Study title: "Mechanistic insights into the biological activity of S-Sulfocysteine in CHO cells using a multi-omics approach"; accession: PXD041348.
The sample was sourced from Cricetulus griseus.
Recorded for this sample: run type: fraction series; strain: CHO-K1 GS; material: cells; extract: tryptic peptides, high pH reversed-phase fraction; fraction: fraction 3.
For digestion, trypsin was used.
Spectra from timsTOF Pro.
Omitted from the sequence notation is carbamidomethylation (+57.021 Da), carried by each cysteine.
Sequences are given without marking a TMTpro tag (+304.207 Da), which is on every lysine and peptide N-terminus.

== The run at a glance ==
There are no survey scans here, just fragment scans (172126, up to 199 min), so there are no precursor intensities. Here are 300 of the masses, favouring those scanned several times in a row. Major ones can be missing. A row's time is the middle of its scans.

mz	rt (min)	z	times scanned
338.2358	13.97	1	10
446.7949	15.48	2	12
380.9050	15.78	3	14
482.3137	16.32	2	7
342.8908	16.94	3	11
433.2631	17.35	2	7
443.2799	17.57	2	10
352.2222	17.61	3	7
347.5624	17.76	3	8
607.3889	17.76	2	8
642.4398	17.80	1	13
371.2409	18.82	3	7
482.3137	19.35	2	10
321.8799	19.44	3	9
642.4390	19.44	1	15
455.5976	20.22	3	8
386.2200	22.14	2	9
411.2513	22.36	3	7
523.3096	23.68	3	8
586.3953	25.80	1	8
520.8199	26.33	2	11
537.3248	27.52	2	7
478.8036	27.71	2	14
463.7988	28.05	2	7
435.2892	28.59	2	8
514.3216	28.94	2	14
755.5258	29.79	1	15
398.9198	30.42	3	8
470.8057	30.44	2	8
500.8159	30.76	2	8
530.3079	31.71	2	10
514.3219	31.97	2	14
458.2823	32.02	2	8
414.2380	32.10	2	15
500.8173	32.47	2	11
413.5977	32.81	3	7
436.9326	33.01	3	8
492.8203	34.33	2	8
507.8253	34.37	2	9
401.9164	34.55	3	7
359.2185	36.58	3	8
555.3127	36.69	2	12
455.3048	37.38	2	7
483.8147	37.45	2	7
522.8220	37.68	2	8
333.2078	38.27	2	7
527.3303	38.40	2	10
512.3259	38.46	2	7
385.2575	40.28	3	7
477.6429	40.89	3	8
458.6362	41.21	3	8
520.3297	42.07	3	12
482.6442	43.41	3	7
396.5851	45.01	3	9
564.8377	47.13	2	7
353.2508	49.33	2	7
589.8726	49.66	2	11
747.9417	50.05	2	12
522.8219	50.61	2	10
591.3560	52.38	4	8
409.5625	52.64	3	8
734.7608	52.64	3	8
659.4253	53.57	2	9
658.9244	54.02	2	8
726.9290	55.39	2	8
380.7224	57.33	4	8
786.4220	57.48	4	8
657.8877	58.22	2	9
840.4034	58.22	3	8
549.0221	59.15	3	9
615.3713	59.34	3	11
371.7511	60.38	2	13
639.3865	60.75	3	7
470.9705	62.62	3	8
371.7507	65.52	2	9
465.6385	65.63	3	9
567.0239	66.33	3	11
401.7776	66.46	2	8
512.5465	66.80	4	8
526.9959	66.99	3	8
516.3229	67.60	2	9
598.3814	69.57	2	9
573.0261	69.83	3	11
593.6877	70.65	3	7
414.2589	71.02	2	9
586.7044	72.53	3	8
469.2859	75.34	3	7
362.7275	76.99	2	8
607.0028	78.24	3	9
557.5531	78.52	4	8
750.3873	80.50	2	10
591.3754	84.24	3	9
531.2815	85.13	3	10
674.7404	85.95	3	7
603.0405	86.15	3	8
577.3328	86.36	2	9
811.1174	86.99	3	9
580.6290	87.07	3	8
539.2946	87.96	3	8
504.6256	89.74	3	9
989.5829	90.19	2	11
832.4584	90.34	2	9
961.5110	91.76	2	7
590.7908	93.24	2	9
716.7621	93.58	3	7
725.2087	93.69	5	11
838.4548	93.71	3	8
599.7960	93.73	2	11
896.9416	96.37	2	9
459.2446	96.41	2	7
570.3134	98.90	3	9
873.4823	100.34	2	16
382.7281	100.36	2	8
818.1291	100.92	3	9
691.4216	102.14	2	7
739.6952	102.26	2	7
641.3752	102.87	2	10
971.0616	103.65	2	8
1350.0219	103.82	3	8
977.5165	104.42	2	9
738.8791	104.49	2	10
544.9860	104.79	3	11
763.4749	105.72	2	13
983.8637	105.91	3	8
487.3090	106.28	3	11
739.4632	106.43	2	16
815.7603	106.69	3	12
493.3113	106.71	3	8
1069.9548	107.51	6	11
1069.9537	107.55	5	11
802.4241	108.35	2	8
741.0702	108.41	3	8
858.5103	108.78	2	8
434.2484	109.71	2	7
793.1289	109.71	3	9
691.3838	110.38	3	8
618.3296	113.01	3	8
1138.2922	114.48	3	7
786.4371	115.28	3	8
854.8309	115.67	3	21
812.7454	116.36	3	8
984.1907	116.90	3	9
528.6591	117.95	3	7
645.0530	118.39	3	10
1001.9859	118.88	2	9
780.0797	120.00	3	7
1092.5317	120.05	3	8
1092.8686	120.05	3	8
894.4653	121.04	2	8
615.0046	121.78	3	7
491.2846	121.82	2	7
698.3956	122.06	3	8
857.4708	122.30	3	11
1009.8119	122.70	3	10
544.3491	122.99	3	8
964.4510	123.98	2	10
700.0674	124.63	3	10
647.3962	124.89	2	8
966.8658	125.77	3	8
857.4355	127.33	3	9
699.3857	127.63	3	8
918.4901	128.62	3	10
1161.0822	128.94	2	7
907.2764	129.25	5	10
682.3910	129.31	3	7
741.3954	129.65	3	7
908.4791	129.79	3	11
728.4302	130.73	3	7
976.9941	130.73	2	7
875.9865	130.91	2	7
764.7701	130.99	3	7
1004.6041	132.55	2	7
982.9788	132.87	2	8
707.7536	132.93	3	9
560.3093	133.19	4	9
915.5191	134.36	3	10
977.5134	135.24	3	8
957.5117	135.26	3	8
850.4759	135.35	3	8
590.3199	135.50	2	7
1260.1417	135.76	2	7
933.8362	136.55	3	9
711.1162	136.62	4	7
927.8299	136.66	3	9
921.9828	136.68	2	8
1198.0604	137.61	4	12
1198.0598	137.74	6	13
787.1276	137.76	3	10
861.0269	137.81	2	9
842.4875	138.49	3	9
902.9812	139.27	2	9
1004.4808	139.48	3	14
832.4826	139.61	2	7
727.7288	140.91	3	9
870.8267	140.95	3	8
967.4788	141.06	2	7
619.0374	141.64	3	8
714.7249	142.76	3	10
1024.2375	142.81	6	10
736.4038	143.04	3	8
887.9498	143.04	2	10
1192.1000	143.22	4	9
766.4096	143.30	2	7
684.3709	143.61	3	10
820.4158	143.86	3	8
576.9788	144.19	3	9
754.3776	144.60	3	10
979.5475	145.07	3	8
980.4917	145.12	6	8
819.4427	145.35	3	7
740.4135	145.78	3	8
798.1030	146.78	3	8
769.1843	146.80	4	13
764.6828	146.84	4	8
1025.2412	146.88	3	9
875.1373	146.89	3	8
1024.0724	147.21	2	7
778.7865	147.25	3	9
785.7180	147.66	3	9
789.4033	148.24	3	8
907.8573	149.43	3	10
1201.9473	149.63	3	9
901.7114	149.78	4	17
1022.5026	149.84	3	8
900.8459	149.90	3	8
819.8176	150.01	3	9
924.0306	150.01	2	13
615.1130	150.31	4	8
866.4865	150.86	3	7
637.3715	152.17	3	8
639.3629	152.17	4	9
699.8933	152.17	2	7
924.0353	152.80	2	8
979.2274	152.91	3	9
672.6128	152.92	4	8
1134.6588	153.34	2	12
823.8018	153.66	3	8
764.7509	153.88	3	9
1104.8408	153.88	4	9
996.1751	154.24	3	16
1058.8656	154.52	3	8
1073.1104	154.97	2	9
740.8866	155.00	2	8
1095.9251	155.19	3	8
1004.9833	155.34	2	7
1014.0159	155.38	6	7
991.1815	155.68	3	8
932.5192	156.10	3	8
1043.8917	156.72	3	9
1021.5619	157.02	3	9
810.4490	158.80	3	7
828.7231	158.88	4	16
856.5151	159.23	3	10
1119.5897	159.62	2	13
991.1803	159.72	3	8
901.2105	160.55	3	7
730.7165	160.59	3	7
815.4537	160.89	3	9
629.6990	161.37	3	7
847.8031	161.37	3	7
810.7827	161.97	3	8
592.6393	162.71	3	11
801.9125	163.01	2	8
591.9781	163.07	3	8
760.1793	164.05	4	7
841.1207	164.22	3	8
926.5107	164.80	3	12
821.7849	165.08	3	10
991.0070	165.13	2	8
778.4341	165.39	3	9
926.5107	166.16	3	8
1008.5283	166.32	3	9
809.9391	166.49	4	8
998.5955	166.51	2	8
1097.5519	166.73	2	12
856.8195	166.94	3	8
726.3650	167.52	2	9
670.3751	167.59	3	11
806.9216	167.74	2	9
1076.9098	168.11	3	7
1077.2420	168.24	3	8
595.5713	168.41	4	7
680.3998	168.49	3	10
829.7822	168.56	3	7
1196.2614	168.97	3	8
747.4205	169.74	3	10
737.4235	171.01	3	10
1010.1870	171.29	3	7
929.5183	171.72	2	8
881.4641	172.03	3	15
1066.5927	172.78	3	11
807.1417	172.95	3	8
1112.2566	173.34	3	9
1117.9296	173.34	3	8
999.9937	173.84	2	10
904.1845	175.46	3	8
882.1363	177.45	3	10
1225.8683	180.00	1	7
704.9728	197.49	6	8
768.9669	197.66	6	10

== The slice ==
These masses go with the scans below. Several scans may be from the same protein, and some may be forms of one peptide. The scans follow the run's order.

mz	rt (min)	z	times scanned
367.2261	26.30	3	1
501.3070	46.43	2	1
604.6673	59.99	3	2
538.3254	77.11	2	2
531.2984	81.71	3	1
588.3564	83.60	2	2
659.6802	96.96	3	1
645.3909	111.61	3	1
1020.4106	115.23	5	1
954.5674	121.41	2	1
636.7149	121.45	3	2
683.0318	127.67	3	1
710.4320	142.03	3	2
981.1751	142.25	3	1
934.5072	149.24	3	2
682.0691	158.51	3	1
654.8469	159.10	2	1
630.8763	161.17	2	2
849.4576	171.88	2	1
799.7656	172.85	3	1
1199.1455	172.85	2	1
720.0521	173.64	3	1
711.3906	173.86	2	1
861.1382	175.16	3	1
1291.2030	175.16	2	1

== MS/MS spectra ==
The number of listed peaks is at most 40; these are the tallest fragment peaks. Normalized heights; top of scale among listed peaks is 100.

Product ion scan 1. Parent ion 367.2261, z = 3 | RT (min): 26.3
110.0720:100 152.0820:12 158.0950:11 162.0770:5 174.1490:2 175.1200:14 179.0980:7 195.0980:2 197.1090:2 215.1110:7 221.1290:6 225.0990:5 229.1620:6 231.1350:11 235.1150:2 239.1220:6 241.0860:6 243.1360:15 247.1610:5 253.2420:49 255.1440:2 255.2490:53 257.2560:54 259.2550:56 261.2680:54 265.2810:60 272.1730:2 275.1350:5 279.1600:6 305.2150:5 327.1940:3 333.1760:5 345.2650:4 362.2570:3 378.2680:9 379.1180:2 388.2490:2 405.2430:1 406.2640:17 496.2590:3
Matched peaks: 110.0720 immonium H, 158.0950 y1-NH3, 175.1200 y1, 255.1440 y2-NH3, 272.1730 y2, 305.2150 cleaved tag, 378.2680 a1, 406.2640 b1, 496.2590 y4
Top candidate: TVVSHPR [55%]; or none of these [45%]
Source protein: Clustered mitochondria protein homolog (Cluh, A0A9J7GCB7), if the peptide is right

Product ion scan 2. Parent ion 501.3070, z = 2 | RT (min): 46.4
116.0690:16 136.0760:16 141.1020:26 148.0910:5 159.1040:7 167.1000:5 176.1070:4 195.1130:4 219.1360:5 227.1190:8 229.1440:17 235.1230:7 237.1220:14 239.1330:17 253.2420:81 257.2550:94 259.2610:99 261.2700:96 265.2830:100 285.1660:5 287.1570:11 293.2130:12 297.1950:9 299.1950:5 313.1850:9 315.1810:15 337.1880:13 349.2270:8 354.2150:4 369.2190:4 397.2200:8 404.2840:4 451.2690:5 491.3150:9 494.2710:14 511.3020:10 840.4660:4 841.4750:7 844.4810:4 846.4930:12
Matched peaks: 397.2200 y4-NH3, 404.2840 b1, 491.3150 b2, 494.2710 y5-NH3, 511.3020 y5
Top candidate: VSPPAAR [85%]; or none of these [15%]
Source protein: Translocator protein (Tspo, G3HXT9)

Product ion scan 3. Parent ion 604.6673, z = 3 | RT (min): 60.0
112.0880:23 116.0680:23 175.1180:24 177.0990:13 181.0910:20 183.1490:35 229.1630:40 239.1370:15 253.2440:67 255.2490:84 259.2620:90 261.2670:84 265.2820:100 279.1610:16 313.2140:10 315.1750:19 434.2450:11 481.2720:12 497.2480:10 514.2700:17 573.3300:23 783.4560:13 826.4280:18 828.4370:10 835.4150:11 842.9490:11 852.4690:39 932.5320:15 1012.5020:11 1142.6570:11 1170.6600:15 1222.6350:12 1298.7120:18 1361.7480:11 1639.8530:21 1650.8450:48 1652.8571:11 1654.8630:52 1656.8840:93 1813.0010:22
Matched peaks: 112.0880 immonium R-NH3, 175.1180 y1, 497.2480 y4-NH3, 514.2700 y4, 573.3300 b2-NH3, 783.4560 b4-NH3, 852.4690 y7, 1012.5020 y8, 1170.6600 b7, 1222.6350 y10, 1298.7120 b8
Top candidate: ERPLCPLQPQNR [99%]
Source protein: Clustered mitochondria protein homolog (Cluh, A0A9J7GCB7)

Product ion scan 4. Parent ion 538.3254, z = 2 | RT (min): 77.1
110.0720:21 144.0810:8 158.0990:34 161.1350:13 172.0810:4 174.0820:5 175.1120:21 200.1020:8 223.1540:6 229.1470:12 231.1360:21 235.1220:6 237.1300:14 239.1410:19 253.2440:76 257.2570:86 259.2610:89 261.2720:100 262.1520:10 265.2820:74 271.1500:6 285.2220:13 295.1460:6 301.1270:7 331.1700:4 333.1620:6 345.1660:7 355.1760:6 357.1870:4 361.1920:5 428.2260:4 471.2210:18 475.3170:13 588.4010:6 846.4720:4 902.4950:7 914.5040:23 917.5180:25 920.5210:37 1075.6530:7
Matched peaks: no assignments
Top candidate: not identified

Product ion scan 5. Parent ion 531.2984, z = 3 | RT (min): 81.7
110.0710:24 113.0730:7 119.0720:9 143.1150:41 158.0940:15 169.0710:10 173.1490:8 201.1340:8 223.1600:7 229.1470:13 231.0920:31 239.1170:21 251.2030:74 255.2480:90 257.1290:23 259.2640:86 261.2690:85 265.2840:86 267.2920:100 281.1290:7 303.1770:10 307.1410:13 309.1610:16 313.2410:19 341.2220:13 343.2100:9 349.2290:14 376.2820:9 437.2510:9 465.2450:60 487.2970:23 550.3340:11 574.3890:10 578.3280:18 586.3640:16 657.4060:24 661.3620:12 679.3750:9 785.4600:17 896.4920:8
Matched peaks: 158.0940 y1-NH3, 303.1770 y2, 437.2510 a1, 465.2450 b1, 487.2970 y4, 550.3340 a2, 578.3280 b2, 586.3640 y5, 657.4060 y6, 661.3620 b3-H2O, 679.3750 b3, 785.4600 y7, 896.4920 y8-NH3
Top candidate: CLTQQAVALQR [99%]
Source protein: Clustered mitochondria protein homolog (Cluh, A0A9J7GCB7)

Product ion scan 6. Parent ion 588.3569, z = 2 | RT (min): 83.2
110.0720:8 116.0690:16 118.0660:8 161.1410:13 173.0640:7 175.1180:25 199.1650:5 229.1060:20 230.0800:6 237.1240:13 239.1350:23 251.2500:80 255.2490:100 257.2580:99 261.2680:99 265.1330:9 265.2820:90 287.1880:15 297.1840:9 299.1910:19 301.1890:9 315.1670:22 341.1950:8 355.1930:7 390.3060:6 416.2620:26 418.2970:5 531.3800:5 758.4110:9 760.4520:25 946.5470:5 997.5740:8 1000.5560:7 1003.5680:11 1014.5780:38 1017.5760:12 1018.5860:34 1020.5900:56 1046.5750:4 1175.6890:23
Matched peaks: 175.1180 y1, 390.3060 a1, 416.2620 y3, 418.2970 b1, 531.3800 b2, 758.4110 y7, 760.4520 b5
Top candidate: LIGGDLQR [90%]
Source protein: Small ribosomal subunit protein mS39 (Ptcd3, A0A8C2LV87)

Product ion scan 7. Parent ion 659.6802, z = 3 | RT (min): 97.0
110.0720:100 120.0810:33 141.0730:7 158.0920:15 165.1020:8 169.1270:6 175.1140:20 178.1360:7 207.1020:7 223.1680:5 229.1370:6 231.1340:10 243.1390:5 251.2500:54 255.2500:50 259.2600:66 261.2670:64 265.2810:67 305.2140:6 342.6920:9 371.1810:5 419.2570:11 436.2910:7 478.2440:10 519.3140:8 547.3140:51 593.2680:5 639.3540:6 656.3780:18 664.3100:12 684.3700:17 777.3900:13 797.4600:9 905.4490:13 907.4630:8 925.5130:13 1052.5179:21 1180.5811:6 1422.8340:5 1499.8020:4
Matched peaks: 110.0720 immonium H, 120.0810 immonium F, 158.0920 y1-NH3, 165.1020 y3-H2O^2, 305.2140 cleaved tag, 342.6920 b3^2, 419.2570 b1, 478.2440 y4, 519.3140 a2, 547.3140 b2, 593.2680 y5, 656.3780 a3, 664.3100 y6, 684.3700 b3, 777.3900 y7, 797.4600 b4, 905.4490 y8, 925.5130 b5, 1052.5179 y9, 1180.5811 y10, 1499.8020 b10
Top candidate: NQHLQFQLADMATR [99%]
Source protein: Isobutyryl-CoA dehydrogenase, mitochondrial (Acad8, A0A9J7FW54)

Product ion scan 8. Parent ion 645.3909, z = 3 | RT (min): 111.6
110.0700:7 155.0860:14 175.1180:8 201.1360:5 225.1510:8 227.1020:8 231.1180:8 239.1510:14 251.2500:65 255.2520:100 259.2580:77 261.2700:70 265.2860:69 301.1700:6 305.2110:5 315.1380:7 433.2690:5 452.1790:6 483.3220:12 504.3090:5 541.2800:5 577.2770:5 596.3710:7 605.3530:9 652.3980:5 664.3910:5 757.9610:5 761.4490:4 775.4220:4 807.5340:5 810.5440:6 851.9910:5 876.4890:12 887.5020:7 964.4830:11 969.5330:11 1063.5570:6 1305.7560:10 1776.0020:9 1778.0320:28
Matched peaks: 175.1180 y1, 305.2110 cleaved tag, 483.3220 b3^2, 596.3710 b5^2, 757.9610 y10^2, 969.5330 y8, 1305.7560 b6
Top candidate: DLKPENILLDR [80%]; or DIKPENILIDR [10%]
These differ only by I and L, which have the same mass.
Source protein: Serine/threonine-protein kinase PRKX-like protein (H671_xg20202, A0A061HUT6)

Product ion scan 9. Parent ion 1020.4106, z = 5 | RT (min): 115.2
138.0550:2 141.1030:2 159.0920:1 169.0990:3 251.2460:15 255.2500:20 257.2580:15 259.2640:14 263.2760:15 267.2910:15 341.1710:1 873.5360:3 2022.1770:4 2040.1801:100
Matched peaks: no assignments
Top candidate: not identified

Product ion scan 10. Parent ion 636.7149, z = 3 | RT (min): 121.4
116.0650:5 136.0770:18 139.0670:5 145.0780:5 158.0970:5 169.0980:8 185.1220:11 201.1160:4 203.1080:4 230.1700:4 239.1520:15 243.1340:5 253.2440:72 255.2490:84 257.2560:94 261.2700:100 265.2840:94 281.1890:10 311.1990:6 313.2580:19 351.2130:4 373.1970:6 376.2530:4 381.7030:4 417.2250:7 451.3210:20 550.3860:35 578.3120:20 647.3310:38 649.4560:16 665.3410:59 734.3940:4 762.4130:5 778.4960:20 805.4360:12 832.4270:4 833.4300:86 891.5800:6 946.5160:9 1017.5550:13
Matched peaks: 376.2530 b1, 451.3210 y1, 550.3860 y2, 578.3120 b3, 647.3310 b4-H2O, 649.4560 y3, 665.3410 b4, 778.4960 y4, 805.4360 a6, 833.4300 b6, 891.5800 y5, 946.5160 b7, 1017.5550 b8
Top candidate: ASDSPALAIEVVK [99%]
Source protein: Small ribosomal subunit protein mS39 (Ptcd3, A0A8C2LV87)

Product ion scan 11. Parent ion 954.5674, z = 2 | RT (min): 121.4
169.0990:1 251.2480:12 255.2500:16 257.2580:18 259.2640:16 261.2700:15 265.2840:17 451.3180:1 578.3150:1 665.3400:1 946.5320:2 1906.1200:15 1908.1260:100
The same neutral mass as scan 10, in a different charge state and at about the same time. Shared peaks include scan 10's b3, b4, b7 and y1.
Matched peaks: 451.3180 y1, 578.3150 b3, 665.3400 b4, 946.5320 b7, 1908.1260 precursor
Top candidate: ASDSPALAIEVVK [90%]
Source protein: Small ribosomal subunit protein mS39 (Ptcd3, A0A8C2LV87)

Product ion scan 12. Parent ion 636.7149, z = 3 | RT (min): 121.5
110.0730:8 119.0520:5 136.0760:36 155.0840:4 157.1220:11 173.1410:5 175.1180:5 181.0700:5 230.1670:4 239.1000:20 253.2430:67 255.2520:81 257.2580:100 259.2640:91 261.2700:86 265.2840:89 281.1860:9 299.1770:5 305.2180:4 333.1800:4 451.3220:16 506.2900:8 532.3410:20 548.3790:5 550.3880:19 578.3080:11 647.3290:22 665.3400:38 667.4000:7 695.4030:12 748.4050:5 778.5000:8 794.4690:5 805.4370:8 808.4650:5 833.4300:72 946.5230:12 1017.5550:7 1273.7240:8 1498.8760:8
Same precursor as scan 10 and at about the same time. Shared peaks include that scan's b3, b4, b6, b7, b8, y1, y2 and y4.
Matched peaks: 451.3220 y1, 550.3880 y2, 578.3080 b3, 647.3290 b4-H2O, 665.3400 b4, 778.5000 y4, 805.4370 a6, 833.4300 b6, 946.5230 b7, 1017.5550 b8
Top candidate: ASDSPALAIEVVK [99%]
Source protein: Small ribosomal subunit protein mS39 (Ptcd3, A0A8C2LV87)

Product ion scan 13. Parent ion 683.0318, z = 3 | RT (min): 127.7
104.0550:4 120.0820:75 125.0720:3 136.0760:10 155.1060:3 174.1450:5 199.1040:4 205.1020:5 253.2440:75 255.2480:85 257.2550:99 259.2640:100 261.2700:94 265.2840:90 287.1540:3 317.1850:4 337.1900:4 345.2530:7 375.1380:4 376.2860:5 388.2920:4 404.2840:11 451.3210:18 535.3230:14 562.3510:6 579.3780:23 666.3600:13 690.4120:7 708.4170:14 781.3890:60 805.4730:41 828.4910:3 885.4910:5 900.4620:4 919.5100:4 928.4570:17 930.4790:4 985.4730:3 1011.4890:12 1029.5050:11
Matched peaks: 120.0820 immonium F, 376.2860 a1, 404.2840 b1, 451.3210 y1, 535.3230 b2, 562.3510 y2-NH3, 579.3780 y2, 666.3600 b3, 690.4120 y3-H2O, 708.4170 y3, 781.3890 b4, 805.4730 y4, 900.4620 a5, 919.5100 y5, 928.4570 b5, 1011.4890 b6-H2O, 1029.5050 b6
Top candidate: VMMDFTVNPEQK [99%]
Source protein: Small ribosomal subunit protein mS39 (Ptcd3, A0A8C2LV87)

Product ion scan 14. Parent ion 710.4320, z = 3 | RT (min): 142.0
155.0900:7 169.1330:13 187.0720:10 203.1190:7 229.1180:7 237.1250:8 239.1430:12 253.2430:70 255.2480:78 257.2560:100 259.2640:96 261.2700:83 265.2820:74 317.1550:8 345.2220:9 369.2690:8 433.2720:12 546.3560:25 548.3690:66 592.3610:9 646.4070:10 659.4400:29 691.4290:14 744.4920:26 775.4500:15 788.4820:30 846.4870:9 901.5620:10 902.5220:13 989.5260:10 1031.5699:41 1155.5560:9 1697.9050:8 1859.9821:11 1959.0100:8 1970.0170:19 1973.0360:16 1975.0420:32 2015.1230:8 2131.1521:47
Matched peaks: 433.2720 b1, 546.3560 b2, 548.3690 y2, 659.4400 b3, 744.4920 y4, 788.4820 b4, 902.5220 b5, 1031.5699 b6
Top candidate: QILENELQIPVPK [99%]
Source protein: FAS-associated factor 1 (Faf1, A0A8C2LYP2)
Probably co-isolated: EVLEALGEVMVNRPRD [z=3] - 646.4070 b3, 775.4500 b4, 846.4870 b5, 1697.9050 y15

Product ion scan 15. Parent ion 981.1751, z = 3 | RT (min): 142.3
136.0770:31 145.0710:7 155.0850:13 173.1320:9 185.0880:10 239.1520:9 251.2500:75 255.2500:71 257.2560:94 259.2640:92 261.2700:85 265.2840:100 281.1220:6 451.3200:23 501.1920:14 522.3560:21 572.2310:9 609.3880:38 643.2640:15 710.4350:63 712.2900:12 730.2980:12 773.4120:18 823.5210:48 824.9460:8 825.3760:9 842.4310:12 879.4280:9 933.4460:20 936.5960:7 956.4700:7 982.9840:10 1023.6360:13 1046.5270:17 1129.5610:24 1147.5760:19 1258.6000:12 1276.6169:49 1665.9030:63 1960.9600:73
Matched peaks: 136.0770 immonium Y, 451.3200 y1, 501.1920 PGSGSD internal, 522.3560 y2, 609.3880 y3, 710.4350 y4, 773.4120 b4, 823.5210 y5, 933.4460 b5, 936.5960 y6, 1023.6360 y7, 1046.5270 b6, 1129.5610 b7-H2O, 1147.5760 b7, 1258.6000 b8-H2O, 1276.6169 b8, 1665.9030 y15
Top candidate: FASYCLTEPGSGSDAASLLTSAK [99%]
Source protein: Isobutyryl-CoA dehydrogenase, mitochondrial (Acad8, A0A9J7FW54)

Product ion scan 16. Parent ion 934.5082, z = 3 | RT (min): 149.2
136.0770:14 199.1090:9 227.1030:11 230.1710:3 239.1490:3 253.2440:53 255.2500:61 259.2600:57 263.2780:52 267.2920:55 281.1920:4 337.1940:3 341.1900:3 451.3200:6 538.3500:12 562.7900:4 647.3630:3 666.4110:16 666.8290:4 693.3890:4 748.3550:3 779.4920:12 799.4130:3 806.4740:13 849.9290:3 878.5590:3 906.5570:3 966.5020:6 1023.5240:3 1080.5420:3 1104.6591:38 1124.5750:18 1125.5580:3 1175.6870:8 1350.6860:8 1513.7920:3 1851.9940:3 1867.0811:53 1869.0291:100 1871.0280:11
Matched peaks: 136.0770 immonium Y, 451.3200 y1, 538.3500 y2, 666.4110 y3, 693.3890 b3, 779.4920 y4, 806.4740 b4, 878.5590 y5, 966.5020 b5, 1023.5240 b6, 1104.6591 y7, 1124.5750 b7, 1175.6870 y8
Top candidate: TWTLCGTPEYLAPEVIQSK [99%]
Source protein: Serine/threonine-protein kinase PRKX-like protein (H671_xg20202, A0A061HUT6)

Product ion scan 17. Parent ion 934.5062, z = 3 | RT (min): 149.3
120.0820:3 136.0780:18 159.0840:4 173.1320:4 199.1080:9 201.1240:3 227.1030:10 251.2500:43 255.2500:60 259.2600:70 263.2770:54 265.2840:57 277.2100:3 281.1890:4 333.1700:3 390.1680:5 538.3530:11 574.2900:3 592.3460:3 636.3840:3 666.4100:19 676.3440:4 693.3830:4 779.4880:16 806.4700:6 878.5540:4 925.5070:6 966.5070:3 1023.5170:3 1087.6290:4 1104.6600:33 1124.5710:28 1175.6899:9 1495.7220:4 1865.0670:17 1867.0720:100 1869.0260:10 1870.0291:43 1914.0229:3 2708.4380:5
Same precursor as scan 16 and at about the same time. Recurring here: scan 16's b6, b7, y2, y3, y4, y5, y7 and y8.
Matched peaks: 136.0780 immonium Y, 390.1680 PEY internal, 538.3530 y2, 592.3460 b2, 636.3840 y9-NH3^2, 666.4100 y3, 693.3830 b3, 779.4880 y4, 806.4700 b4, 878.5540 y5, 966.5070 b5, 1023.5170 b6, 1087.6290 y7-NH3, 1104.6600 y7, 1124.5710 b7, 1175.6899 y8, 1495.7220 b10-H2O
Top candidate: TWTLCGTPEYLAPEVIQSK [99%]
Source protein: Serine/threonine-protein kinase PRKX-like protein (H671_xg20202, A0A061HUT6)

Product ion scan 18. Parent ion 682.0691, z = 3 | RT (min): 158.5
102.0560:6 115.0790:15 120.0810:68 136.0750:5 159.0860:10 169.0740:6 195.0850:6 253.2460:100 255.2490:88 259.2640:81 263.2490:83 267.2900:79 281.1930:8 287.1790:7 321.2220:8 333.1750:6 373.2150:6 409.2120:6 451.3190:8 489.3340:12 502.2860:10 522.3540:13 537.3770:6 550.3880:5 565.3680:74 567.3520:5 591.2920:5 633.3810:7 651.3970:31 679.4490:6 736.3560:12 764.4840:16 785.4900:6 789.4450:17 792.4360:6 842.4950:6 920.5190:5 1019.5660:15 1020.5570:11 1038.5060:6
Matched peaks: 102.0560 immonium E, 120.0810 immonium F, 451.3190 y1, 522.3540 y2, 537.3770 a2, 565.3680 b2, 633.3810 y3-H2O, 651.3970 y3, 764.4840 y4, 1020.5570 b6
Top candidate: LFPQETLFLEAK [99%]
Source protein: FAS-associated factor 1 (Faf1, A0A8C2LYP2)

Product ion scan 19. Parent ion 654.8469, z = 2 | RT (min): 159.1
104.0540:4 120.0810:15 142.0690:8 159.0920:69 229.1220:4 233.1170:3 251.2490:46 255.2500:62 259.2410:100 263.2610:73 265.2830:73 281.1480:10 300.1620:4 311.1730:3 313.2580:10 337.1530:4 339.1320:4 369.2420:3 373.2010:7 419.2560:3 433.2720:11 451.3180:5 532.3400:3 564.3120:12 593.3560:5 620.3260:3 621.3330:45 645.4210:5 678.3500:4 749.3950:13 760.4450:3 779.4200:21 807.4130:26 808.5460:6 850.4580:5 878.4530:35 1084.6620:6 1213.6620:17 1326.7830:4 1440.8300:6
Matched peaks: 104.0540 immonium M, 159.0920 immonium W, 433.2720 b1, 564.3120 b2, 621.3330 b3, 779.4200 a4, 807.4130 b4, 850.4580 a5, 878.4530 b5
Top candidate: QMGWALADL [95%]
Source protein: Translocator protein (Tspo, G3HXT9)

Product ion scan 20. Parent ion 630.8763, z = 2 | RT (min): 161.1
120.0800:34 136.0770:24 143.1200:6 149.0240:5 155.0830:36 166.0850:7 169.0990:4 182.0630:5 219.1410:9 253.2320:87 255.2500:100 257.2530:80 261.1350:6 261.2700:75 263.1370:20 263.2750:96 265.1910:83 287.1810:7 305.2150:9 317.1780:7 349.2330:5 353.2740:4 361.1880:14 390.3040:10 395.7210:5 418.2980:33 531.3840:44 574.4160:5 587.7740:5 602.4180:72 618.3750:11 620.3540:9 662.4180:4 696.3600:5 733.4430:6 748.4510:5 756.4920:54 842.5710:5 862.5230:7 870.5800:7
Matched peaks: 120.0800 immonium F, 166.0850 y1, 263.1370 y2, 305.2150 cleaved tag, 390.3040 a1, 418.2980 b1, 531.3840 b2, 574.4160 a3, 602.4180 b3, 756.4920 b5
Top candidate: ILAPGIEPF [99%]
Source protein: Clustered mitochondria protein homolog (Cluh, A0A9J7GCB7)

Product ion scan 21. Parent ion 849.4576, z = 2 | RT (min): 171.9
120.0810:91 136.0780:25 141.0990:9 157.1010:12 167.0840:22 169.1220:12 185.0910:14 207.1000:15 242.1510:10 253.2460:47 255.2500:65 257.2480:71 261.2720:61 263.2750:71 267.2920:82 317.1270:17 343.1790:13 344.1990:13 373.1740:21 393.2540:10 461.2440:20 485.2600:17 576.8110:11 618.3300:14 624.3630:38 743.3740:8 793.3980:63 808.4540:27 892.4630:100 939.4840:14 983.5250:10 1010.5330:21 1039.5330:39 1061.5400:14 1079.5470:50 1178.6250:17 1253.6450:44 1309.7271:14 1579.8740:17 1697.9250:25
Matched peaks: 120.0810 immonium F, 242.1510 y2-H2O, 485.2600 y4-NH3, 624.3630 b3, 808.4540 b5, 939.4840 b6, 1010.5330 b7, 1079.5470 b8-H2O, 1178.6250 b9-H2O, 1309.7271 b10
Top candidate: FTAPSMASVLEQL [80%]; or none of these [20%]
Source protein: Clustered mitochondria protein homolog (Cluh, A0A9J7GCB7), if the peptide is right

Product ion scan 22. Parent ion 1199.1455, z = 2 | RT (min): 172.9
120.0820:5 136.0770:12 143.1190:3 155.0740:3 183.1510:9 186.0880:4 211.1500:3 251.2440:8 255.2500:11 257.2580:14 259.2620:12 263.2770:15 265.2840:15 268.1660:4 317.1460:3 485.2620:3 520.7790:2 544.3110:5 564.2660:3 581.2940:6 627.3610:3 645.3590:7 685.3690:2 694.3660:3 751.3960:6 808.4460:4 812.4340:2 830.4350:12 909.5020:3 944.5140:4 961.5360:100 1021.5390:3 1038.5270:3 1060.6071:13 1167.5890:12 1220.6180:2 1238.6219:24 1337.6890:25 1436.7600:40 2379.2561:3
Matched peaks: 120.0820 immonium F, 136.0770 immonium Y, 186.0880 GQ internal, 268.1660 PLG internal, 544.3110 PLGLY internal, 564.2660 y5-NH3, 581.2940 y5, 645.3590 PLGLYT internal, 694.3660 y6, 751.3960 y7, 808.4460 b5, 909.5020 b6, 944.5140 y9-NH3, 961.5360 y9, 1038.5270 b7, 1060.6071 y10, 1167.5890 b8, 1220.6180 b9-H2O, 1238.6219 b9, 1337.6890 b10, 1436.7600 b11
Top candidate: ELGGFTEEAVVPLGLYTGQL [99%]
Source protein: Translocator protein (Tspo, G3HXT9)

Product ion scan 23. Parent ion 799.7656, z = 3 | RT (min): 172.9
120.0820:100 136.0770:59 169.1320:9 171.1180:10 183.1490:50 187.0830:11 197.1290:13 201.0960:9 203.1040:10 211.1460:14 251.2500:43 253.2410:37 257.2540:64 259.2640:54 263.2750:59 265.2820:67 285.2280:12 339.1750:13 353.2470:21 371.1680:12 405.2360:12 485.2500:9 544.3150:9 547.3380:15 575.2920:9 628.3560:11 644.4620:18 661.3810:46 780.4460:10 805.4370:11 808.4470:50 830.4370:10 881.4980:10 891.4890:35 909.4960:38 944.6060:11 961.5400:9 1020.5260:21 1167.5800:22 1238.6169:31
Same neutral mass as scan 22, in a different charge state and at about the same time. Shared peaks include scan 22's b5, b6, b8, b9 and y9.
Matched peaks: 120.0820 immonium F, 136.0770 immonium Y, 169.1320 VP-CO internal, 197.1290 VP internal, 547.3380 b2, 661.3810 b4, 808.4470 b5, 881.4980 a6, 891.4890 b6-H2O, 909.4960 b6, 961.5400 y9, 1020.5260 b7-H2O, 1167.5800 b8, 1238.6169 b9
Top candidate: ELGGFTEEAVVPLGLYTGQL [90%]
Source protein: Translocator protein (Tspo, G3HXT9)

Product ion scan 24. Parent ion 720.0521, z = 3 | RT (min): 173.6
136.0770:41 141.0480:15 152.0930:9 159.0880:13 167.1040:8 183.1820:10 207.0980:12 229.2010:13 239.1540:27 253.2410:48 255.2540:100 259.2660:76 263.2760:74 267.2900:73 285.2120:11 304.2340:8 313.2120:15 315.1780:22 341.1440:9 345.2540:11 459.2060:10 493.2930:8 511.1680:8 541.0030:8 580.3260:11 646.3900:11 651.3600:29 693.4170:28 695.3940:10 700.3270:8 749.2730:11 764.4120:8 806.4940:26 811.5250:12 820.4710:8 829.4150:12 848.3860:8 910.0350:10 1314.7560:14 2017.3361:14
Matched peaks: 136.0770 immonium Y, 493.2930 b2, 580.3260 b3, 693.4170 b4, 700.3270 y6-NH3, 806.4940 b5, 848.3860 y7
Top candidate: TSSLIIYDIMNELEGR [90%]
Source protein: Small ribosomal subunit protein mS39 (Ptcd3, A0A8C2LV87)

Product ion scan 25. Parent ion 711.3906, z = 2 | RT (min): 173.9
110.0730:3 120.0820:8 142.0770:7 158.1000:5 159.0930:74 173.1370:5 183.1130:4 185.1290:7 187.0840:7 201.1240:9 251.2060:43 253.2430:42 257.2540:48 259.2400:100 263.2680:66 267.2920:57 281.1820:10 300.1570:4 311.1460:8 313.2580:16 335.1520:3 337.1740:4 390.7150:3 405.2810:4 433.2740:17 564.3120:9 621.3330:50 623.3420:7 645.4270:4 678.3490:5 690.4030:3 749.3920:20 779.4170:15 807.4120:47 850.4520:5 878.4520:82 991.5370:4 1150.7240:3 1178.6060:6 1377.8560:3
Against scan 19, the neutral mass is about 113.09 Da heavier. Recurring here: that scan's b1, b2, b3, b4 and b5.
Matched peaks: 159.0930 immonium W, 300.1570 LAD internal, 405.2810 a1, 433.2740 b1, 564.3120 b2, 621.3330 b3, 779.4170 a4, 807.4120 b4, 850.4520 a5, 878.4520 b5, 991.5370 b6
Top candidate: QMGWALADLL [98%]
Source protein: Translocator protein (Tspo, G3HXT9)

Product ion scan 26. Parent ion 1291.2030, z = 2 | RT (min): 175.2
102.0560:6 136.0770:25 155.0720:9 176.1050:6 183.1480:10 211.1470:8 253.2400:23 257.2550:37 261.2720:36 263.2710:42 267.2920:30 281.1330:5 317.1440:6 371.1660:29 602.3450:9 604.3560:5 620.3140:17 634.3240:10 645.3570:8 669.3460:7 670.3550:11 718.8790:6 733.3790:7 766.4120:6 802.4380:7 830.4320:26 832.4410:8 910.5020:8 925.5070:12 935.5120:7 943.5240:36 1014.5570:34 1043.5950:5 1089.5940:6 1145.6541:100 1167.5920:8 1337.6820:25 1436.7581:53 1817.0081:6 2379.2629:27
Compared with scan 22, the neutral mass is about 184.11 Da heavier. Shared peaks include scan 22's b8, b10 and b11. Shifted by that mass: scan 22's y7 to 935.5120 (y9 here), y9 to 1145.6541 (y11 here).
Matched peaks: 102.0560 immonium E, 136.0770 immonium Y, 602.3450 y6, 604.3560 b3, 645.3570 PLGLYT internal, 935.5120 y9, 1145.6541 y11, 1167.5920 b8, 1337.6820 b10, 1436.7581 b11, 1817.0081 b15, 2379.2629 b20
Top candidate: ELGGFTEEAVVPLGLYTGQLAL [90%]
Source protein: Translocator protein (Tspo, G3HXT9)

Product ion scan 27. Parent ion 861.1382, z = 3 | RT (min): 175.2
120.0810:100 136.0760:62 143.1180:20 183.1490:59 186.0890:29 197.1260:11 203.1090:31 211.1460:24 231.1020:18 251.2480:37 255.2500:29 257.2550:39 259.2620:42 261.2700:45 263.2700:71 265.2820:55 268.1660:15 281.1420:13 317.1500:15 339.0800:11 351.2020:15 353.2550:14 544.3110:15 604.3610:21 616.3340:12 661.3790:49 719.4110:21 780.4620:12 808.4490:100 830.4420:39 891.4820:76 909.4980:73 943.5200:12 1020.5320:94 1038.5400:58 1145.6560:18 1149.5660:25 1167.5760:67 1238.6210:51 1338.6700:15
The same neutral mass as scan 26, in a different charge state and at about the same time. The peaks in common include that scan's b3, b8 and y11.
Matched peaks: 120.0810 immonium F, 136.0760 immonium Y, 197.1260 VP internal, 268.1660 PLG internal, 544.3110 PLGLY internal, 604.3610 b3, 661.3790 b4, 808.4490 b5, 891.4820 b6-H2O, 909.4980 b6, 1020.5320 b7-H2O, 1038.5400 b7, 1145.6560 y11, 1149.5660 b8-H2O, 1167.5760 b8, 1238.6210 b9
Top candidate: ELGGFTEEAVVPLGLYTGQLAL [90%]
Source protein: Translocator protein (Tspo, G3HXT9)

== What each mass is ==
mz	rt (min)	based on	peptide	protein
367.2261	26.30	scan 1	TVVSHPR (uncertain)	Cluh, if the peptide is right
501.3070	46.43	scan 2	VSPPAAR	Tspo
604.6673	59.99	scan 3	ERPLCPLQPQNR	Cluh
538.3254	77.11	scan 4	not assigned	-
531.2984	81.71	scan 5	CLTQQAVALQR	Cluh
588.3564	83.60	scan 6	LIGGDLQR	Ptcd3
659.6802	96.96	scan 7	NQHLQFQLADMATR	Acad8
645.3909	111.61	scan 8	DLKPENILLDR (I or L uncertain)	Serine/threonine-protein kinase PRKX-like protein (A0A061HUT6)
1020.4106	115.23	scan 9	not assigned	-
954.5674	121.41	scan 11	ASDSPALAIEVVK	Ptcd3
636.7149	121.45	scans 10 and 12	ASDSPALAIEVVK	Ptcd3
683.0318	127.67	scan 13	VMMDFTVNPEQK	Ptcd3
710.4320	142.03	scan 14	QILENELQIPVPK	Faf1
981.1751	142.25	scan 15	FASYCLTEPGSGSDAASLLTSAK	Acad8
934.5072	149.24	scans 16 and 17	TWTLCGTPEYLAPEVIQSK	Serine/threonine-protein kinase PRKX-like protein (A0A061HUT6)
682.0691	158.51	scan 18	LFPQETLFLEAK	Faf1
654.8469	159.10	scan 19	QMGWALADL	Tspo
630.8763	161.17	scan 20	ILAPGIEPF	Cluh
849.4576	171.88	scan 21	FTAPSMASVLEQL (uncertain)	Cluh, if the peptide is right
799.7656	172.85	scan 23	ELGGFTEEAVVPLGLYTGQL	Tspo
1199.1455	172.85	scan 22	ELGGFTEEAVVPLGLYTGQL	Tspo
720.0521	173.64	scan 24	TSSLIIYDIMNELEGR	Ptcd3
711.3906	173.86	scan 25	QMGWALADLL	Tspo
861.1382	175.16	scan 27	ELGGFTEEAVVPLGLYTGQLAL	Tspo
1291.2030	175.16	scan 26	ELGGFTEEAVVPLGLYTGQLAL	Tspo

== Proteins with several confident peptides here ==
- Scans 2, 19, 22, 23, 25, 26 and 27: 5 peptides of Translocator protein (Tspo, G3HXT9). These scans cover residues 70-91, 104-113 and 129-135 of its 169 residues.
- Scans 3, 5 and 20: 3 peptides of Clustered mitochondria protein homolog (Cluh, A0A9J7GCB7). These scans cover residues 90-98, 234-245 and 1235-1245 of its 1348 residues. Scans 1 and 21 may belong here too.
- Scans 6, 10, 11, 12, 13 and 24: 4 peptides of Small ribosomal subunit protein mS39 (Ptcd3, A0A8C2LV87). These scans cover residues 386-401, 445-452, 618-630 and 647-658 of its 688 residues.
- Scans 7 and 15: 2 peptides of Isobutyryl-CoA dehydrogenase, mitochondrial (Acad8, A0A9J7FW54). These scans cover residues 216-238 and 373-386 of its 476 residues.
- Scans 8, 16 and 17: 2 peptides of Serine/threonine-protein kinase PRKX-like protein (H671_xg20202, A0A061HUT6). These scans cover residues 313-323 and 342-360 of its 499 residues.
- Scans 14 and 18: 2 peptides of FAS-associated factor 1 (Faf1, A0A8C2LYP2). These scans cover residues 126-138 and 637-648 of its 649 residues.